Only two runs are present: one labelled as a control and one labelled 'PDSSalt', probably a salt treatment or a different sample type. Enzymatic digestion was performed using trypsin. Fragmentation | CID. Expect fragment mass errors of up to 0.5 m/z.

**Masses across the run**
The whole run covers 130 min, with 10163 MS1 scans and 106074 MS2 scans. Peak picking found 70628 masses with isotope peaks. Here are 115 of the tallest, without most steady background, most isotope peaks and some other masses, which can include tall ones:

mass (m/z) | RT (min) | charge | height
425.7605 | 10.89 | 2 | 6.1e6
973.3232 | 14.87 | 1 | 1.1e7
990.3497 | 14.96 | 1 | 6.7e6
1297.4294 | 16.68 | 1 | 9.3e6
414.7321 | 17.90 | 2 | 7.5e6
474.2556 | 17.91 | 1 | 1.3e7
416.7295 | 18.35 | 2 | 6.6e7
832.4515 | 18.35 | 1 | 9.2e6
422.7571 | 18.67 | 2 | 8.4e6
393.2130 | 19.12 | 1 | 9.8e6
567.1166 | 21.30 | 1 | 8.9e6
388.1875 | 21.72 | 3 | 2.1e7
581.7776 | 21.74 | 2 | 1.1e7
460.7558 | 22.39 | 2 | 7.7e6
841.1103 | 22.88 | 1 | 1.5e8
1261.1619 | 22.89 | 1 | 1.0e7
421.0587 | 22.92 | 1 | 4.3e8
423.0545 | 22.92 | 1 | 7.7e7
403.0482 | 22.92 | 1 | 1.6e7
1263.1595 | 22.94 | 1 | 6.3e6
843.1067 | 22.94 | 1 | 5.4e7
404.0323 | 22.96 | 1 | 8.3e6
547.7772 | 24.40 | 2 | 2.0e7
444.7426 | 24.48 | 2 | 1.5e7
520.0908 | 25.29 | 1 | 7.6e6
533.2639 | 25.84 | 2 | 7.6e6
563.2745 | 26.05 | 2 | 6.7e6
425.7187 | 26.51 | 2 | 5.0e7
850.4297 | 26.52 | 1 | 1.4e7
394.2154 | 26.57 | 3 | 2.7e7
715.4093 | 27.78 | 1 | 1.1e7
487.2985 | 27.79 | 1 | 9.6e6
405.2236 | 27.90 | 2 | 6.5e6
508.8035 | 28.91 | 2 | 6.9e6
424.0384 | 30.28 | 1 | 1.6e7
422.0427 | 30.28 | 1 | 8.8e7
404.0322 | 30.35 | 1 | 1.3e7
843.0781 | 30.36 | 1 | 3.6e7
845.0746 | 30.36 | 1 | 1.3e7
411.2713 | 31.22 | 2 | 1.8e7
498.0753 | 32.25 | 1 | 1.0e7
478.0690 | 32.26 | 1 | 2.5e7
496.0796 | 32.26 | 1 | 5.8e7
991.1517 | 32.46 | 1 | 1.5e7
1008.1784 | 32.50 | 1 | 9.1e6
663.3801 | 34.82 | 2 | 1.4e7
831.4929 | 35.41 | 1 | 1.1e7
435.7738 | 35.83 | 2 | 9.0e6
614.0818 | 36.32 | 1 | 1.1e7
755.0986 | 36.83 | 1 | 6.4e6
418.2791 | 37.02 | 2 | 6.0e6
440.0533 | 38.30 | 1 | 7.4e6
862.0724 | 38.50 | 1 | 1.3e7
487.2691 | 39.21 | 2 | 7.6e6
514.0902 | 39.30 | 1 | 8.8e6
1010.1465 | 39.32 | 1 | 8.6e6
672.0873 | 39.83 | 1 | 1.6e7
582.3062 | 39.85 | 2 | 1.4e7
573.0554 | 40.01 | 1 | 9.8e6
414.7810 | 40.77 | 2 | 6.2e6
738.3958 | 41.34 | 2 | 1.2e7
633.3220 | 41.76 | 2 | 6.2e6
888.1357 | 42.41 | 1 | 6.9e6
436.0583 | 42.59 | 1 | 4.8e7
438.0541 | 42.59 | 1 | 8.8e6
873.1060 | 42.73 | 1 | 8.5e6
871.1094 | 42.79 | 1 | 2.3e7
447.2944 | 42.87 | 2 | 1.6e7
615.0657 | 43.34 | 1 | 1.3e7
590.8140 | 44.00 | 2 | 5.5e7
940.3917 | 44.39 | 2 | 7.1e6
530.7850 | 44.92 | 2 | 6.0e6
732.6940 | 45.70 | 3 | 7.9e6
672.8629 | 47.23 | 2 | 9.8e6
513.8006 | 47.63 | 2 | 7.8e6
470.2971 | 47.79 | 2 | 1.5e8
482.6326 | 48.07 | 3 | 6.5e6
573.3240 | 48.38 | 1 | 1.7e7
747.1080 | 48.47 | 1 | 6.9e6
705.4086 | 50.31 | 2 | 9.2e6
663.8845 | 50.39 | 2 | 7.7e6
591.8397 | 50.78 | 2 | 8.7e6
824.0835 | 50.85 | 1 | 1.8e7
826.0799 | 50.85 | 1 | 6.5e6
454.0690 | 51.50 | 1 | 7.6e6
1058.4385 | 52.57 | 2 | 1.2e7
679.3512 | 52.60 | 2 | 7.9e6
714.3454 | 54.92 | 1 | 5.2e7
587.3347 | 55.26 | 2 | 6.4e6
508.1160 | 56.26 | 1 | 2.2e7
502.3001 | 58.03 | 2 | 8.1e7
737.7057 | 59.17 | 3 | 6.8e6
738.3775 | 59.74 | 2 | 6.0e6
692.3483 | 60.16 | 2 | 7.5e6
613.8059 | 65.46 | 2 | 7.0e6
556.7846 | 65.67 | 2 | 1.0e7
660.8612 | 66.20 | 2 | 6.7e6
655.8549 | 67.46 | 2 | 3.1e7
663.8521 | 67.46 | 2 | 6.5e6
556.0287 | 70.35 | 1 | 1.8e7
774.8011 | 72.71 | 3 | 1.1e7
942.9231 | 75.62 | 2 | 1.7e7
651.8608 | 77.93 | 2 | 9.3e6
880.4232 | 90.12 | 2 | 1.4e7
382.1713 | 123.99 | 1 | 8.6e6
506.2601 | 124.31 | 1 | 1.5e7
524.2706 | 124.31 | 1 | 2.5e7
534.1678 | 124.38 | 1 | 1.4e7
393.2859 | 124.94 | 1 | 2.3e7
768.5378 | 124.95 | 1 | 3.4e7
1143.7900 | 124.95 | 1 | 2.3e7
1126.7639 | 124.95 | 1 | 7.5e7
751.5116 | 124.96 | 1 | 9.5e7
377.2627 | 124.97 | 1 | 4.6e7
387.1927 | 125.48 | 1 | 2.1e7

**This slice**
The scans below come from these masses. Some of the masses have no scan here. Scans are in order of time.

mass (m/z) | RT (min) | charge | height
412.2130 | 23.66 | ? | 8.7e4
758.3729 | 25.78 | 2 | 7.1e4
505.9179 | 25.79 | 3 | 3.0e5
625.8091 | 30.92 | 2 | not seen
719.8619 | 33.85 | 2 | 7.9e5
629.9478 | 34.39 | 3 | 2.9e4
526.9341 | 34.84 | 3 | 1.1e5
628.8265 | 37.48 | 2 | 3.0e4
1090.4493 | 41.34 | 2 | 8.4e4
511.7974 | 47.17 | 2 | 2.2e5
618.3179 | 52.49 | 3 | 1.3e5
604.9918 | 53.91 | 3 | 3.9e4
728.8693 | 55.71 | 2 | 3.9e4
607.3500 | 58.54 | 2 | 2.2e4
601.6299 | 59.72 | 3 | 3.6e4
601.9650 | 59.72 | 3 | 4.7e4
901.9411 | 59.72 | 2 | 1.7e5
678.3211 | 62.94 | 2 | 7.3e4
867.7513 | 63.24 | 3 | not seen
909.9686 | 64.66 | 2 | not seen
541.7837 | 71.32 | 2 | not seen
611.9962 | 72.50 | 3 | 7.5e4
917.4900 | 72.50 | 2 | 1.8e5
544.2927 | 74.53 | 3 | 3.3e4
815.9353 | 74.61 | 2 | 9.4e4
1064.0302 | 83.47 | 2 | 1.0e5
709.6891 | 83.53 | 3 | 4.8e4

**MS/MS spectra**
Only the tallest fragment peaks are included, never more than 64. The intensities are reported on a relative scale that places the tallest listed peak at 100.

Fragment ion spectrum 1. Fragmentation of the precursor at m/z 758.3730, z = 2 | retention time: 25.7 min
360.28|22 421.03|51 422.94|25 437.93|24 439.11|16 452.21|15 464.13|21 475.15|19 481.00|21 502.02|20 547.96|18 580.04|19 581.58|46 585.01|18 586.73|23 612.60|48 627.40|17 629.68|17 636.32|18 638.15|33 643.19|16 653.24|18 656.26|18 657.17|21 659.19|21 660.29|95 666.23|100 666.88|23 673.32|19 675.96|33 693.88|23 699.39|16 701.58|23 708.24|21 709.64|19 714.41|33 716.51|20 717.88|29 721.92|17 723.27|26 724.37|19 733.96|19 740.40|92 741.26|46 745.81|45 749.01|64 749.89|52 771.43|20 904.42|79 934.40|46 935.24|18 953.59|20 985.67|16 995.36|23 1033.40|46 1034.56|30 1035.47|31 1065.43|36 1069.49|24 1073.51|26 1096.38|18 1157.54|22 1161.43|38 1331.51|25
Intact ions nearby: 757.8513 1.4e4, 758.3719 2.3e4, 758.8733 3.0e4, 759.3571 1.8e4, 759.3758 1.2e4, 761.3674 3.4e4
Rank 1: ALGLQEEDGKDANR
Estimated confidence: 0.99
Identified fragments:
y3: 360.28
y4: 475.15
y10^2: 581.58
y11^2: 638.15
y6-17: 643.19
y6: 660.29
y12^2: 666.23
b7-18 or y13^2: 723.27
parent-18^2: 749.01
y8: 904.42
y9: 1033.40
y9+i: 1034.56
y10: 1161.43
y12: 1331.51

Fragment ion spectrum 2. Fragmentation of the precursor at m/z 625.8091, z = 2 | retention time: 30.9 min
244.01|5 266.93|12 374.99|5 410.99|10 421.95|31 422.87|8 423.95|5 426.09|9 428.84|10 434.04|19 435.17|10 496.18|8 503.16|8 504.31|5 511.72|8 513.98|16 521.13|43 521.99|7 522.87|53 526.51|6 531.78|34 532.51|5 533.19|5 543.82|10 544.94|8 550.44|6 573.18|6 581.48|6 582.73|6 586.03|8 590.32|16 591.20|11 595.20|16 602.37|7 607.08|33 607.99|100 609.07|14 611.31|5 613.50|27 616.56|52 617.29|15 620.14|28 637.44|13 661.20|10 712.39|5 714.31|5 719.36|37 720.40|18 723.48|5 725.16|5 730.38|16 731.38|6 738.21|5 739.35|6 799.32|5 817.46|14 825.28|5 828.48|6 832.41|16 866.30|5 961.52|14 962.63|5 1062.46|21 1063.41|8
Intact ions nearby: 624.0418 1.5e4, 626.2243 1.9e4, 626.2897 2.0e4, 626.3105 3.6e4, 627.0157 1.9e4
Rank 1: TSTELVVSDDGK
Estimated confidence: 0.99
Identified fragments:
y4: 434.04
y5-18: 503.16
y5: 521.13
y5+i: 521.99
y10-18^2: 522.87
y10^2: 531.78
y6-18: 602.37
parent-18^2: 616.56
y6: 620.14
b7-18: 712.39
y7: 719.36
y7+i: 720.40
b7: 730.38
b7+i: 731.38
b8-18: 799.32
b8: 817.46
y8: 832.41
y9: 961.52
y9+i: 962.63
y10: 1062.46
y10+i: 1063.41

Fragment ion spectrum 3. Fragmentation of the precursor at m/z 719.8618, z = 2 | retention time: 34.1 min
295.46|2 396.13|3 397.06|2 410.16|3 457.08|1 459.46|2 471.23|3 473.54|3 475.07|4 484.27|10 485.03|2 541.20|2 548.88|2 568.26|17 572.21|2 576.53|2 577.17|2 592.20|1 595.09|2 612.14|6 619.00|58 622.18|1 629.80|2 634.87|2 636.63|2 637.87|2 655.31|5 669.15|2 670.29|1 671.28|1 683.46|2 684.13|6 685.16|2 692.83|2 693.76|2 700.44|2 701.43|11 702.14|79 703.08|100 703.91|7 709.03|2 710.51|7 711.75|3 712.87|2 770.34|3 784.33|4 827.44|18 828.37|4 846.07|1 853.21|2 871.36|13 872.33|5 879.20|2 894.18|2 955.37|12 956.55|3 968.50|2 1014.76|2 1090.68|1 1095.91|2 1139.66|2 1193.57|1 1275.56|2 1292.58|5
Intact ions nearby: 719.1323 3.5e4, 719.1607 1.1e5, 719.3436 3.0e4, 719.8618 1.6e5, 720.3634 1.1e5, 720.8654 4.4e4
Rank 1: SDPALQGDSPPQVK
Estimated confidence: 0.99
Identified fragments:
y4: 471.23
b5: 484.27
y5: 568.26
b6: 612.14
y12^2: 619.00
y6: 655.31
b7: 669.15
b7+i: 670.29
y7: 770.34
b8: 784.33
y8: 827.44
y8+i: 828.37
b9: 871.36
b9+i: 872.33
y9: 955.37
y9+i: 956.55
b13: 1292.58

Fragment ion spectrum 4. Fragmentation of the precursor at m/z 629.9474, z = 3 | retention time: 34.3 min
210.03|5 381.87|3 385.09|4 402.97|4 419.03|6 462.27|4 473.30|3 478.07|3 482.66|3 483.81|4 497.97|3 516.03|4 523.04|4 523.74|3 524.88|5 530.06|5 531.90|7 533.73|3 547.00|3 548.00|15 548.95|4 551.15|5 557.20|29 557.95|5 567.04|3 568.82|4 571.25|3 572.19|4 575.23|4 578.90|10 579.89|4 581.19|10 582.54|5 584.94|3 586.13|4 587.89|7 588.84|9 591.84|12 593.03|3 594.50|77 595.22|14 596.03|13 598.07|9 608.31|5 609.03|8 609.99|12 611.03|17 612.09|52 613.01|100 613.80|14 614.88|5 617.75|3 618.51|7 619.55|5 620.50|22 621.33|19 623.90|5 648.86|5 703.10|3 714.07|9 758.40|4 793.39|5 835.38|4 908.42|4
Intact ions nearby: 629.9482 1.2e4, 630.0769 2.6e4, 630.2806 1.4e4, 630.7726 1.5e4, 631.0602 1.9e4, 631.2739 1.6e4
Rank 1: FAHQDDEHDSMLSVTR
Estimated confidence: 0.99
Identified fragments:
y4: 462.27
b9^2: 548.00
y5-18 or y14^3: 557.20
y10-18^2: 578.90
b5-18 or y15^3: 581.19
y10^2: 587.89
b10^2: 591.84
b12^2: 714.07
y7: 793.39
y14^2: 835.38
y8: 908.42

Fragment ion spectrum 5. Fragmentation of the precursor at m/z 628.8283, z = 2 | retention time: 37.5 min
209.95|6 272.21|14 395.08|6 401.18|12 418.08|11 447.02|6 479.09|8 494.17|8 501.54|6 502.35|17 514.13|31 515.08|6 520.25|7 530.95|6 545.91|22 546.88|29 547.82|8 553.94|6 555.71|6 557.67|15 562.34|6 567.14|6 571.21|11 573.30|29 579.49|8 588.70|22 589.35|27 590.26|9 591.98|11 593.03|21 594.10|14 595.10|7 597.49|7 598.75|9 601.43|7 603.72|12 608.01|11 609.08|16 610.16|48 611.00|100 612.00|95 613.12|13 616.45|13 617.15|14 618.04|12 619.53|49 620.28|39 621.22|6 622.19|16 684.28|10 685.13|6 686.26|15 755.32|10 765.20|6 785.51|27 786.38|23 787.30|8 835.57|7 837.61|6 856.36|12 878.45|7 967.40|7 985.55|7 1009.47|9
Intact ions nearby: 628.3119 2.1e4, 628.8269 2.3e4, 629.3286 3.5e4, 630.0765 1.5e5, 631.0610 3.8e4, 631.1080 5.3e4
Rank 1: AEEQLLATEPR
Estimated confidence: 0.98
Identified fragments:
y2: 272.21
y3: 401.18
y4: 502.35
b5: 571.21
y5: 573.30
parent-18^2: 619.53
b6: 684.28
b6+i: 685.13
y6: 686.26
b7: 755.32
b8: 856.36
b9-18: 967.40
b9: 985.55

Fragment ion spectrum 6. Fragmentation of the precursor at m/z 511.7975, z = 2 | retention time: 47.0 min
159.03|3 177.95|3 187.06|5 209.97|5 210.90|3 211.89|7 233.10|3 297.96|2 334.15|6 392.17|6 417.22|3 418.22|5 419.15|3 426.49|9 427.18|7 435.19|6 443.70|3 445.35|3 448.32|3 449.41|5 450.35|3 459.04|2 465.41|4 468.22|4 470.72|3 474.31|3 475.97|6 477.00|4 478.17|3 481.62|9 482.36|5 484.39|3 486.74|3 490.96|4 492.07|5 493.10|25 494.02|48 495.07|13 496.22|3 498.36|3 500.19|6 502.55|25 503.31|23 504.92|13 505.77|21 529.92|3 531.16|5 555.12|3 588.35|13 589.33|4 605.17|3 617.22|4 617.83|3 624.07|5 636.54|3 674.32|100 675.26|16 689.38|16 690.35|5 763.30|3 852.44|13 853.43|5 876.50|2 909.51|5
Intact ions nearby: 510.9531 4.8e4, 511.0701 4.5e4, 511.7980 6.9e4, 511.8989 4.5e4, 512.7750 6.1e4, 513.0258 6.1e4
Rank 1: LGYTGLSLAK
Estimated confidence: 0.99
Identified fragments:
b3: 334.15
b4-18: 417.22
y4: 418.22
b4: 435.19
parent-18^2: 502.55
y6: 588.35
y6+i: 589.33
b7-18: 674.32
b7-18+i: 675.26
y7: 689.38
y7+i: 690.35
y8: 852.44
y8+i: 853.43
b9: 876.50
y9: 909.51

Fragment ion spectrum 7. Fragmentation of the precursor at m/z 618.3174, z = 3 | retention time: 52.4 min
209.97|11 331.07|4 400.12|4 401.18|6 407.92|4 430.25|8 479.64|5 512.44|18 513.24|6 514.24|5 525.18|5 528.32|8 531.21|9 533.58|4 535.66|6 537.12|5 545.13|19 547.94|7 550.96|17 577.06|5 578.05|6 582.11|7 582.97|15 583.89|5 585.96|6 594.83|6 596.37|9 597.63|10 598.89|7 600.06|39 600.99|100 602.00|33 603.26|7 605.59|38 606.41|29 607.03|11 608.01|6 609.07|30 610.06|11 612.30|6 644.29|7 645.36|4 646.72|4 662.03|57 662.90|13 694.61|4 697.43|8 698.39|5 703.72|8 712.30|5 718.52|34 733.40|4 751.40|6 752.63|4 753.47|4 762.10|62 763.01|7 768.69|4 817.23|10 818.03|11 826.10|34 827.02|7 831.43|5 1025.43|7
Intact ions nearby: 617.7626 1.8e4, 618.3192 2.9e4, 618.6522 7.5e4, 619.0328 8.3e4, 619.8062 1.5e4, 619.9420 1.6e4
Rank 1: SDQSLIDHPDTTLLAAR
Estimated confidence: 0.99
Identified fragments:
b3: 331.07
b4-18: 400.12
b4-17: 401.18
y4: 430.25
b5: 531.21
y10^2: 547.94
y15^3: 550.96
b11-18^2 or y11-18^2: 596.37
y11^2 or b11^2: 605.59
y12^2: 662.03
b13^2: 712.30
y13^2: 718.52
y14^2: 762.10
y15^2: 826.10

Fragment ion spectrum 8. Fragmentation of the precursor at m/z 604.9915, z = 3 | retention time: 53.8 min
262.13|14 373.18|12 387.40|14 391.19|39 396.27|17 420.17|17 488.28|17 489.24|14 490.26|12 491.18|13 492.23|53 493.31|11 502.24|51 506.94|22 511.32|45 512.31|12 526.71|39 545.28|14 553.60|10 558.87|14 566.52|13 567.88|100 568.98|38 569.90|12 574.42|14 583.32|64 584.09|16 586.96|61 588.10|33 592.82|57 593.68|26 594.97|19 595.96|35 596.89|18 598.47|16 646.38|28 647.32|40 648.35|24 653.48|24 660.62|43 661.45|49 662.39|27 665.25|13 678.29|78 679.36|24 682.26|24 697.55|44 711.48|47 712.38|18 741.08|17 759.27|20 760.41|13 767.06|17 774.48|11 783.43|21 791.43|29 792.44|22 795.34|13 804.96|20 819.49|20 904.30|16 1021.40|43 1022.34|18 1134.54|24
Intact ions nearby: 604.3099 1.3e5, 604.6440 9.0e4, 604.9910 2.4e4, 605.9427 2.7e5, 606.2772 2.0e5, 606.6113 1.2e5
Rank 1: RPALPLPIYDDAASSAR
Estimated confidence: 0.99
Identified fragments:
b7^2: 373.18
y4: 420.17
y5: 491.18
b9^2: 511.32
y6-17: 545.28
y11^2: 583.32
b13^2: 697.55
b14^2: 741.08

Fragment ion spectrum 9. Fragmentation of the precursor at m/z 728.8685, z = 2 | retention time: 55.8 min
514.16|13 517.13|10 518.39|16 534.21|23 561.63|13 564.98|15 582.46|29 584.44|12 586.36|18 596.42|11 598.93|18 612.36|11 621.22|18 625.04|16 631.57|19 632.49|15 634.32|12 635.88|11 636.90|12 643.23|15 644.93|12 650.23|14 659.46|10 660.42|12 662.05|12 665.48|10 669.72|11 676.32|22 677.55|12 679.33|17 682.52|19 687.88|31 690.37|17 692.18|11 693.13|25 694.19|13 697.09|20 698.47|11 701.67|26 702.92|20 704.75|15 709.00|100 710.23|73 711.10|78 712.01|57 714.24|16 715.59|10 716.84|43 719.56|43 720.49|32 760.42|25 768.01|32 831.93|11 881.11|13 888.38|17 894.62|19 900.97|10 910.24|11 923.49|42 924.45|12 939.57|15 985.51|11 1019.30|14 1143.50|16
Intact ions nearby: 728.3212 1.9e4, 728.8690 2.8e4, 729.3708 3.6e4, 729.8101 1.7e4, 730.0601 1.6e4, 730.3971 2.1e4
Rank 1: LAEGYYEIETIR
Estimated confidence: 0.99
Identified fragments:
y4: 518.39
b5: 534.21
b6-18: 679.33
parent-18^2: 719.56
y6: 760.42
y7: 923.49
y7+i: 924.45
y9: 1143.50

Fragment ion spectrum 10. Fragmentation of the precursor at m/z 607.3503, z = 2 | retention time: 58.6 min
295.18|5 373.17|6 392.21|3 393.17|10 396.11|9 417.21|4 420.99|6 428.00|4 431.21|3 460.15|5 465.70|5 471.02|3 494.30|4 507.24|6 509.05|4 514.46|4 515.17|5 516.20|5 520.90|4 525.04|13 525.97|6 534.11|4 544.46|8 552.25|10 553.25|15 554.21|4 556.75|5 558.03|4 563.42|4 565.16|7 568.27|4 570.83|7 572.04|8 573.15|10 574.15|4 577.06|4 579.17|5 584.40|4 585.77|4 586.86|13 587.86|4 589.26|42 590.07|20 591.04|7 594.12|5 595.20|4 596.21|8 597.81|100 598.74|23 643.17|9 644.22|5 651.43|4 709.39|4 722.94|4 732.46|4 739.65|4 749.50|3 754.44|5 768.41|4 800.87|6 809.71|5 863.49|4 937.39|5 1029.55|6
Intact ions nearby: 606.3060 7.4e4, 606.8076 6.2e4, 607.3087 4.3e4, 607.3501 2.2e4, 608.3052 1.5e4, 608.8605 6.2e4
Rank 1: SPPLVFLSPTR
Estimated confidence: 0.90
Identified fragments:
y3: 373.17
y4: 460.15
b5: 494.30
y5: 573.15
y5+i: 574.15
b7: 754.44
y9: 1029.55

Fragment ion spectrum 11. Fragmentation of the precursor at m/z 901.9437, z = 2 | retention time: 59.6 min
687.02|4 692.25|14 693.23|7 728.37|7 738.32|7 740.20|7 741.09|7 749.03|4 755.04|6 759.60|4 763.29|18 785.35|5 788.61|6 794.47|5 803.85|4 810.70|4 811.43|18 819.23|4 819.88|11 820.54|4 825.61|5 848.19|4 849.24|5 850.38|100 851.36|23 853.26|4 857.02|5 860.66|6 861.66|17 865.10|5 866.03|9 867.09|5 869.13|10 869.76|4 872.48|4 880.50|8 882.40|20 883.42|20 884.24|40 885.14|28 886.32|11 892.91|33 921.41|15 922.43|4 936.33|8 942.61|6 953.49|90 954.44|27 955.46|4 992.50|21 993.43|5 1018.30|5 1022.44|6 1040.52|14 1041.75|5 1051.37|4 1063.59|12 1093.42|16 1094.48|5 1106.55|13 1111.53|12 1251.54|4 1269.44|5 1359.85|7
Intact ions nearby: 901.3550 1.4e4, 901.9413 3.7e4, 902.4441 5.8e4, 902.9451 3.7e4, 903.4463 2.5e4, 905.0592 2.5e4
Rank 1: LQQQELAAASASADALSE
Estimated confidence: 0.90
Identified fragments:
y7: 692.25
y7+i: 693.23
y8: 763.29
b7-17: 794.47
b7: 811.43
y9: 850.38
y9+i: 851.36
b8: 882.40
parent-18^2: 892.91
y10: 921.41
y10+i: 922.43
b9: 953.49
b9+i: 954.44
y11: 992.50
y11+i: 993.43
b10-18: 1022.44
b10: 1040.52
y12: 1063.59
b11: 1111.53
b13-18: 1251.54

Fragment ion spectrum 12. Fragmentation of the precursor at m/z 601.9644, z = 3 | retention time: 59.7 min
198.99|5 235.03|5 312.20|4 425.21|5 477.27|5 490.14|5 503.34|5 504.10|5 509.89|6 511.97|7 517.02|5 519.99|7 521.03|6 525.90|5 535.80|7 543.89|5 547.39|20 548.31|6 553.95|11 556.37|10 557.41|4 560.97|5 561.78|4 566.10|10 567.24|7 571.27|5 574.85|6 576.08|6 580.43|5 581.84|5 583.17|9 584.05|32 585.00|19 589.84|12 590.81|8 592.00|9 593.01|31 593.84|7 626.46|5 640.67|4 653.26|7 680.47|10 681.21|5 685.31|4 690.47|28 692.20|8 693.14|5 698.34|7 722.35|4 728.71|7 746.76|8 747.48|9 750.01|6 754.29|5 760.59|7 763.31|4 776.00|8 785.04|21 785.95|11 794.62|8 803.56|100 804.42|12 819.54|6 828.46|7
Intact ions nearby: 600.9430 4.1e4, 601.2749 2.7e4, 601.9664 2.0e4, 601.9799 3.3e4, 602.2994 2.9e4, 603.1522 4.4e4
Rank 1: LQQQELAAASASADALSE isolated at M+1
Estimated confidence: 0.60
Lower-ranked matches: VAHHFGTSYKSVEGER, probability 0.05
More than one sequence is compatible with the scan.
Identified fragments, taking the likeliest candidate:
y2: 235.03
b11-18^2: 547.39
b11^2: 556.37
y7: 692.20
y8: 763.31
b16-18^2: 776.00
b16^2: 785.04

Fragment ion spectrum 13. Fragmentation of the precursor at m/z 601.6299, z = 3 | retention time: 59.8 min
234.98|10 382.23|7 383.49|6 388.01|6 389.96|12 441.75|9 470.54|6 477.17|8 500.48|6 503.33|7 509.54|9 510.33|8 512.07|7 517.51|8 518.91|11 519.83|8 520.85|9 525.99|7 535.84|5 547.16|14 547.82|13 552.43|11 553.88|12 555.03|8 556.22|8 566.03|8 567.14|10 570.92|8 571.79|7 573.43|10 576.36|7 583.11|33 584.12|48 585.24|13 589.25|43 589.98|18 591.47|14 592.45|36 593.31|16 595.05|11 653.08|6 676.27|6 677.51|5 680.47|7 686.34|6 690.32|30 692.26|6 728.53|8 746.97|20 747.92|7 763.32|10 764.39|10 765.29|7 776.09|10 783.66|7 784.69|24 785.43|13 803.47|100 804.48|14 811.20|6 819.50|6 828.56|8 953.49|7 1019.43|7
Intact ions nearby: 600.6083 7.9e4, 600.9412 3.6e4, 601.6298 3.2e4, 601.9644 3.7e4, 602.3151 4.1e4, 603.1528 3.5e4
The same neutral mass as scan 11, in a different charge state and at about the same time. Recurring here: scan 11's b9, y7 and y8.
Rank 1: LQQQELAAASASADALSE
Estimated confidence: 0.90
Identified fragments:
y2: 234.98
b10^2: 520.85
y7: 692.26
b15^2: 728.53
y8: 763.32
b16-18^2: 776.09
b17^2: 828.56
b9: 953.49

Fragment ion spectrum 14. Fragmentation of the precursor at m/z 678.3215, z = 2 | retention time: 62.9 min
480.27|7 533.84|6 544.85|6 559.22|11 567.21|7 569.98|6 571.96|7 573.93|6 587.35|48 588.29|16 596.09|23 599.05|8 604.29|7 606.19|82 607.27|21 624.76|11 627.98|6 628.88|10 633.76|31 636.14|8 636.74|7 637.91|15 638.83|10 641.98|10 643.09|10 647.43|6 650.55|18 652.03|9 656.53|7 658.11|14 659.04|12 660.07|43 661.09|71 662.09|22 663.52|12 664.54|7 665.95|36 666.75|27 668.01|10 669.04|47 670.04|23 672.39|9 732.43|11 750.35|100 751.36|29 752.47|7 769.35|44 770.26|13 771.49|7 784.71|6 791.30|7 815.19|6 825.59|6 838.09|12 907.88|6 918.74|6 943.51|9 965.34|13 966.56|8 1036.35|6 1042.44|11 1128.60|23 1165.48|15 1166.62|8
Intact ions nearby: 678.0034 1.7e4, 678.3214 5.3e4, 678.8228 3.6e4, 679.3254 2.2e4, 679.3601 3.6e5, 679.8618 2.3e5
Rank 1: DVVYEYPVAETA
Estimated confidence: 0.99
Identified fragments:
y6: 587.35
b5: 606.19
b5+i: 607.27
parent-18^2: 669.04
y7: 750.35
y7+i: 751.36
b6: 769.35
b6+i: 770.26
b8: 965.34
b9: 1036.35
y9: 1042.44
b10: 1165.48
b10+i: 1166.62

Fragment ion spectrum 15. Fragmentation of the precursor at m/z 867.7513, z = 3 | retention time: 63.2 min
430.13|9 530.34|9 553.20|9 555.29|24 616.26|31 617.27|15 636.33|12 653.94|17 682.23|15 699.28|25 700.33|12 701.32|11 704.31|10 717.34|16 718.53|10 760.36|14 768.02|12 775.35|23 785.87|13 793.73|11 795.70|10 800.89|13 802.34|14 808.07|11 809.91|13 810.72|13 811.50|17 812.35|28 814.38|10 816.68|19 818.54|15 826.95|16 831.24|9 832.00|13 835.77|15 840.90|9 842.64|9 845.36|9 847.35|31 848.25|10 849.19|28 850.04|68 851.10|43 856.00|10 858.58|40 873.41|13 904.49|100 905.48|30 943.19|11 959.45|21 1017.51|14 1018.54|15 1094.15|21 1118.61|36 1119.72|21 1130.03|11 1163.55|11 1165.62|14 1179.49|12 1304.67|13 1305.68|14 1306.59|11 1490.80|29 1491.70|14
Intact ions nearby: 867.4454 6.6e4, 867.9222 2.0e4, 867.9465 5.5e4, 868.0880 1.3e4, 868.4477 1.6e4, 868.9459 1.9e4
Rank 1: GSGAAAGSSARPPPMPQLDEFPFEGK
Estimated confidence: 0.90
Identified fragments:
y11^2: 653.94
b10-18: 699.28
b10-18+i: 700.33
b10: 717.34
y13^2: 768.02
y23^3: 800.89
y14^2: 816.68
b11: 873.41
y16^2: 943.19
y20^2: 1094.15
y21^2: 1130.03

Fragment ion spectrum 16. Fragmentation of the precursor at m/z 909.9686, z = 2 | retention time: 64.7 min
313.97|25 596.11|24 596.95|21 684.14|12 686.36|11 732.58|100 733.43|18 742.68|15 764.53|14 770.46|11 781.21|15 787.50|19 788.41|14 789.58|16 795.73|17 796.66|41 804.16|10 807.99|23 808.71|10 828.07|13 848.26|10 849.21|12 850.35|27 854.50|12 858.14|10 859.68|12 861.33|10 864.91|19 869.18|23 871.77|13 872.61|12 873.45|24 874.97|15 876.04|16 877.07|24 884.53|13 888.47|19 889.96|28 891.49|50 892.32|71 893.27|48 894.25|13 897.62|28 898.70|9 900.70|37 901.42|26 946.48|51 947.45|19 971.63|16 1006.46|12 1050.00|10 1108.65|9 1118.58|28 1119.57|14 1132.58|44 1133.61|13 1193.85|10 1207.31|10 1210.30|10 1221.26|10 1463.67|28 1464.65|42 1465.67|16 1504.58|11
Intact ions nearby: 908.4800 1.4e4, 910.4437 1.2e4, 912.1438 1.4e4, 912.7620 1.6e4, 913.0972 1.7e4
Rank 1: ILQPSFGEPGQC[Carbamidomethyl]FPLK isolated at M+1
Estimated confidence: 0.65
Identified fragments:
y12^2: 684.14
b6: 686.36
y13^2: 732.58
y14^2: 796.66
y7: 849.21
b8-18: 854.50
parent-18^2: 900.70
y8: 946.48
y8+i: 947.45
y10: 1132.58
y10+i: 1133.61
y13: 1463.67

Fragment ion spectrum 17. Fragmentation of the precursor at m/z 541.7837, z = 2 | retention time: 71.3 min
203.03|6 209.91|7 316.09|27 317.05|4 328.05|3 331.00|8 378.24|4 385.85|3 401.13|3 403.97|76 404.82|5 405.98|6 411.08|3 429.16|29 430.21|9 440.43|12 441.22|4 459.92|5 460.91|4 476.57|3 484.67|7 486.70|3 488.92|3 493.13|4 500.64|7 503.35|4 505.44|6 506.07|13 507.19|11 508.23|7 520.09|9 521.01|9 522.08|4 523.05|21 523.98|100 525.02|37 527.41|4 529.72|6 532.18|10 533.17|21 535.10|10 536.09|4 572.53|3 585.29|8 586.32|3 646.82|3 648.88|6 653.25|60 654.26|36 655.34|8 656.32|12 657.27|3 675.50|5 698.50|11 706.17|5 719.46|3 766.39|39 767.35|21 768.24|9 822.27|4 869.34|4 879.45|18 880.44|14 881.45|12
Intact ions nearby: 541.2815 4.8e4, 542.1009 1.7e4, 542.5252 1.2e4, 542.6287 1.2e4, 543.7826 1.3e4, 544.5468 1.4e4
Rank 1: SDILPDFFK isolated at M+1
Estimated confidence: 0.95
Identified fragments:
b2: 203.03
b3: 316.09
b4-18: 411.08
b4: 429.16
b4+i: 430.21
y7^2: 440.43
y3: 441.22
parent-18^2: 532.18
y5: 653.25
y6: 766.39
y6+i: 767.35
y7: 879.45

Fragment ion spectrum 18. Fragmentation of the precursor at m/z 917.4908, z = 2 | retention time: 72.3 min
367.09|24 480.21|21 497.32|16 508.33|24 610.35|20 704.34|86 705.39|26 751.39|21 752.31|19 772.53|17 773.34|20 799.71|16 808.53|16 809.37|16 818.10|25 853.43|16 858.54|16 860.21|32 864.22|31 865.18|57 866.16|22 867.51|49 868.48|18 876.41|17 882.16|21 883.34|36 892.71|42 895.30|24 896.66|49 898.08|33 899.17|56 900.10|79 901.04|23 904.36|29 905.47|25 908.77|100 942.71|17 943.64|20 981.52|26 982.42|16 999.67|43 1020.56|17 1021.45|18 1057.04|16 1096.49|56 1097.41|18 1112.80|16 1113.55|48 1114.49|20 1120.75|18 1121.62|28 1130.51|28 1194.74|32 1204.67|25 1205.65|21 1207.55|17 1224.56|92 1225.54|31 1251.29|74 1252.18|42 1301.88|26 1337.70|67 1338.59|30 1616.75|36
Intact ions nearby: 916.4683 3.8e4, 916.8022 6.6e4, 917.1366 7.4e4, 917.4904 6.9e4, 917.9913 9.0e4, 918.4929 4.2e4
Rank 1: QALALLQDNYPEFIAK
Estimated confidence: 0.99
Identified fragments:
b4-17: 367.09
b5-17: 480.21
b5: 497.32
b6: 610.35
y6: 704.34
y6+i: 705.39
y14^2: 818.10
b8: 853.43
y7: 867.51
y7+i: 868.48
parent-18^2: 908.77
y8: 981.52
y8+i: 982.42
y9: 1096.49
y9+i: 1097.41
b10-17: 1113.55
b10-17+i: 1114.49
b10: 1130.51
y10-17: 1207.55
y10: 1224.56
y10+i: 1225.54
y11: 1337.70
b14: 1616.75

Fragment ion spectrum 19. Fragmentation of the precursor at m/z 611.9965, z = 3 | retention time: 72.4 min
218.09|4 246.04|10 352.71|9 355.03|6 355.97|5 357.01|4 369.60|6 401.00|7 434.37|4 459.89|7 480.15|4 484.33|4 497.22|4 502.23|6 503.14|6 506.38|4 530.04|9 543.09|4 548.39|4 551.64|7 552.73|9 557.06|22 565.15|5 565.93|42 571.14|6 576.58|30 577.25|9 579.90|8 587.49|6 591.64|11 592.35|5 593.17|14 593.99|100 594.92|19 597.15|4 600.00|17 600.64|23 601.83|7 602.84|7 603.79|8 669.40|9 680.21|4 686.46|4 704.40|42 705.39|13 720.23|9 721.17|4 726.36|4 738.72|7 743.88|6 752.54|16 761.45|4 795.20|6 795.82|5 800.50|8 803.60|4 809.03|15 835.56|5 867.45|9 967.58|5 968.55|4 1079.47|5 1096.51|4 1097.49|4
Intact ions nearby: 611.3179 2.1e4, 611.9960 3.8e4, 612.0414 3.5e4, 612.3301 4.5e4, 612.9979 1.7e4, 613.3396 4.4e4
The same neutral mass as scan 18, in a different charge state and at about the same time. The peaks in common include scan 18's b5, y6, y7 and y9.
Rank 1: QALALLQDNYPEFIAK
Estimated confidence: 0.90
Identified fragments:
y2: 218.09
y6^2: 352.71
b9^2: 484.33
b5: 497.22
b10-18^2: 557.06
b10^2: 565.93
b6-18: 592.35
y11^2: 669.40
y6-18: 686.46
y6: 704.40
y6+i: 705.39
b13^2 or y13-18^2: 752.54
y13^2: 761.45
b14^2 or y14-18^2: 809.03
y7: 867.45
b9: 967.58
b9+i: 968.55
y9: 1096.51

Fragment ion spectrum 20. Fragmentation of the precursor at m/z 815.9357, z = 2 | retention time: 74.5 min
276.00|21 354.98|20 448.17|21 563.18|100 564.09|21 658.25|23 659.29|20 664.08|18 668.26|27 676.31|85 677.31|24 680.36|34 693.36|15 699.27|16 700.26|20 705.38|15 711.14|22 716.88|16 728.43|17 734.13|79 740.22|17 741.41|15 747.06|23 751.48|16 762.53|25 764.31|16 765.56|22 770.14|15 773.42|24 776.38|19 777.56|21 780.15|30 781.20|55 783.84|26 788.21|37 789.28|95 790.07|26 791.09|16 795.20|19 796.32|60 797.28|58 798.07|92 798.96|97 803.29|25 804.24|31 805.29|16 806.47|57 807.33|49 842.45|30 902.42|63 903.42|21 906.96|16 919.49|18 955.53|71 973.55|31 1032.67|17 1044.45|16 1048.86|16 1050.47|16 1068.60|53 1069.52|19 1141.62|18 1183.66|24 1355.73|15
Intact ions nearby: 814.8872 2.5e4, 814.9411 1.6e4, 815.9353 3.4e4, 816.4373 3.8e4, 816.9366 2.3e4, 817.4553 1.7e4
Rank 1: GLLSTDAALLLDGDTR
Estimated confidence: 0.99
Identified fragments:
y2: 276.00
y4: 448.17
y5: 563.18
y5+i: 564.09
b7 or y6-18: 658.25
y6: 676.31
y6+i: 677.31
y7: 789.28
b9: 842.45
y8: 902.42
y8+i: 903.42
b10: 955.53
y9: 973.55
y10: 1044.45
b11: 1068.60
b11+i: 1069.52
b12: 1183.66
b14: 1355.73

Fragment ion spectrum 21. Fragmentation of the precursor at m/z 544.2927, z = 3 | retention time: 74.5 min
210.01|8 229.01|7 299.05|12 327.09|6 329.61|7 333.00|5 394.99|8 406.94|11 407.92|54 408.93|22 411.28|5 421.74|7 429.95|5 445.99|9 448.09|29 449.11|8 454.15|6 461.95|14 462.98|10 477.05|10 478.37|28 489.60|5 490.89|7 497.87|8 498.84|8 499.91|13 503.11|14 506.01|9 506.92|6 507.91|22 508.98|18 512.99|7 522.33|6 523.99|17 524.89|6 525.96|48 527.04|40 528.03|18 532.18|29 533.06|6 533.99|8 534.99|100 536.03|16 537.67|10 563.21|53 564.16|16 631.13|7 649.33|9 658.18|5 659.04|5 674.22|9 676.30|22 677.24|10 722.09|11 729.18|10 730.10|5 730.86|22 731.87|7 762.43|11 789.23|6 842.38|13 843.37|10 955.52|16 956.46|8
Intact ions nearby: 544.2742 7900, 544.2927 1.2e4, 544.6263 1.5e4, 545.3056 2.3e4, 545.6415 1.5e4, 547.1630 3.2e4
The same neutral mass as scan 20, in a different charge state and at about the same time. Recurring here: that scan's b9, b10, y4, y5 and y6.
Rank 1: GLLSTDAALLLDGDTR
Estimated confidence: 0.99
Identified fragments:
b9^2: 421.74
y4: 448.09
y4+i: 449.11
b5-18: 454.15
b10^2 or y9-18^2: 478.37
b11-18^2: 525.96
b11^2: 534.99
y5: 563.21
y5+i: 564.16
y13^2: 674.22
y6: 676.30
y6+i: 677.24
y14^2: 730.86
b9: 842.38
b10: 955.52

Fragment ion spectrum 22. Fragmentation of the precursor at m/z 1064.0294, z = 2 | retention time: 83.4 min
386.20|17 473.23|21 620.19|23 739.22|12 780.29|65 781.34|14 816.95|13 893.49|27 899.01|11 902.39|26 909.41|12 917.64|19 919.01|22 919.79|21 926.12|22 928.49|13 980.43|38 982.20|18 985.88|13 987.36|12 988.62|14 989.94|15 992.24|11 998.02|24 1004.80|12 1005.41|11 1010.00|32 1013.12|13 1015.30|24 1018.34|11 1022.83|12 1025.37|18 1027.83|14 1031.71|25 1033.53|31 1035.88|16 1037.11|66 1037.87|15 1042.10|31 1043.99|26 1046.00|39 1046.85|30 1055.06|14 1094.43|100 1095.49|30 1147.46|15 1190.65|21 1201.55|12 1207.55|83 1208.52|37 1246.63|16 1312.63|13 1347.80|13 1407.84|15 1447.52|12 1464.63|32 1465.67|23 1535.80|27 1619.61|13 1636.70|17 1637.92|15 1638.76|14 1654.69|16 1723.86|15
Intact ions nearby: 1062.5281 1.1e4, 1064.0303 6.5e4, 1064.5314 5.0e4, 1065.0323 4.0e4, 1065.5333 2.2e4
Rank 1: LYSLDAGSIINSLC[Carbamidomethyl]FSPNR
Estimated confidence: 0.99
Identified fragments:
y3: 386.20
y4: 473.23
y5: 620.19
y6: 780.29
y6+i: 781.34
y7: 893.49
b9-18: 902.39
y17^2: 926.12
y8: 980.43
b10: 1033.53
parent-18^2: 1055.06
y9: 1094.43
y9+i: 1095.49
b11: 1147.46
y10: 1207.55
y10+i: 1208.52
b13: 1347.80
y13: 1464.63
y13+i: 1465.67
y14: 1535.80
b15-18: 1636.70
b15: 1654.69
b16-18: 1723.86

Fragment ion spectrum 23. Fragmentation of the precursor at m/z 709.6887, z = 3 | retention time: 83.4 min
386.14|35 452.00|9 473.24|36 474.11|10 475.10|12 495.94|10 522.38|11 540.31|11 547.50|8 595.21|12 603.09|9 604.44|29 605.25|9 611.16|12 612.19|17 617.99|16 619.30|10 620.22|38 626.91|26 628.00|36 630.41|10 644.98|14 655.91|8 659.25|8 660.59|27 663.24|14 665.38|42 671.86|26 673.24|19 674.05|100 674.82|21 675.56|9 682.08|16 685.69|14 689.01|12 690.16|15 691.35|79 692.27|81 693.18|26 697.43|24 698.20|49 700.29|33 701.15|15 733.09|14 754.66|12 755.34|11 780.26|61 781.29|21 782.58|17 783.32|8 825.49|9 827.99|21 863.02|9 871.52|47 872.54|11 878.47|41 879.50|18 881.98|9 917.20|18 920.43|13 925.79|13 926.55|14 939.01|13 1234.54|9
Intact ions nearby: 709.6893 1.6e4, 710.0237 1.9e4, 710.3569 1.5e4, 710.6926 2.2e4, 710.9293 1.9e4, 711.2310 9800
The same neutral mass as scan 22, at another charge and at about the same time. Shared peaks include that scan's y3, y4, y5, y6 and y17^2.
Rank 1: LYSLDAGSIINSLC[Carbamidomethyl]FSPNR
Estimated confidence: 0.99
Identified fragments:
y3: 386.14
y4: 473.24
y4+i: 474.11
y10^2: 604.44
b12^2: 617.99
y5: 620.22
b6: 663.24
b13-18^2: 665.38
b13^2: 674.05
y13^2: 733.09
b14^2: 754.66
y6: 780.26
y6+i: 781.29
b15^2: 827.99
b16^2: 871.52
b9: 920.43
y17^2: 925.79
b12: 1234.54

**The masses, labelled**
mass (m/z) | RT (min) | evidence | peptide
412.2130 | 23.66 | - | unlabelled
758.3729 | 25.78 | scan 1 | ALGLQEEDGKDANR
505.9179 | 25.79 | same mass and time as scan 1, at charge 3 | ALGLQEEDGKDANR
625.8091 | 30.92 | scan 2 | TSTELVVSDDGK
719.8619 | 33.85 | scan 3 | SDPALQGDSPPQVK
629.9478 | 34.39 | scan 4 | FAHQDDEHDSMLSVTR
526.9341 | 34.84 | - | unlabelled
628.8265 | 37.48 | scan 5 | AEEQLLATEPR
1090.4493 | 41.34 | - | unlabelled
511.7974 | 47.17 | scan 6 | LGYTGLSLAK
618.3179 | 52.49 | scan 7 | SDQSLIDHPDTTLLAAR
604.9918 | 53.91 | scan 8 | RPALPLPIYDDAASSAR
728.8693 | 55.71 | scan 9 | LAEGYYEIETIR
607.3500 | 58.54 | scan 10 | SPPLVFLSPTR
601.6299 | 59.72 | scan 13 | LQQQELAAASASADALSE
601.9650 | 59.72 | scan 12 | LQQQELAAASASADALSE isolated at M+1 (uncertain)
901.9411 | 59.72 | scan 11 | LQQQELAAASASADALSE
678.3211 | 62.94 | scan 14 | DVVYEYPVAETA
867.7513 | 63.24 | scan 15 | GSGAAAGSSARPPPMPQLDEFPFEGK
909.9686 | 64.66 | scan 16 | ILQPSFGEPGQC[Carbamidomethyl]FPLK isolated at M+1 (uncertain)
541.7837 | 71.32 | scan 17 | SDILPDFFK isolated at M+1
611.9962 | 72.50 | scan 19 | QALALLQDNYPEFIAK
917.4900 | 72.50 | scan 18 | QALALLQDNYPEFIAK
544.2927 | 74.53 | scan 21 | GLLSTDAALLLDGDTR
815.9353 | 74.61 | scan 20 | GLLSTDAALLLDGDTR
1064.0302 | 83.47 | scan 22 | LYSLDAGSIINSLC[Carbamidomethyl]FSPNR
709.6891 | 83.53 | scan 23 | LYSLDAGSIINSLC[Carbamidomethyl]FSPNR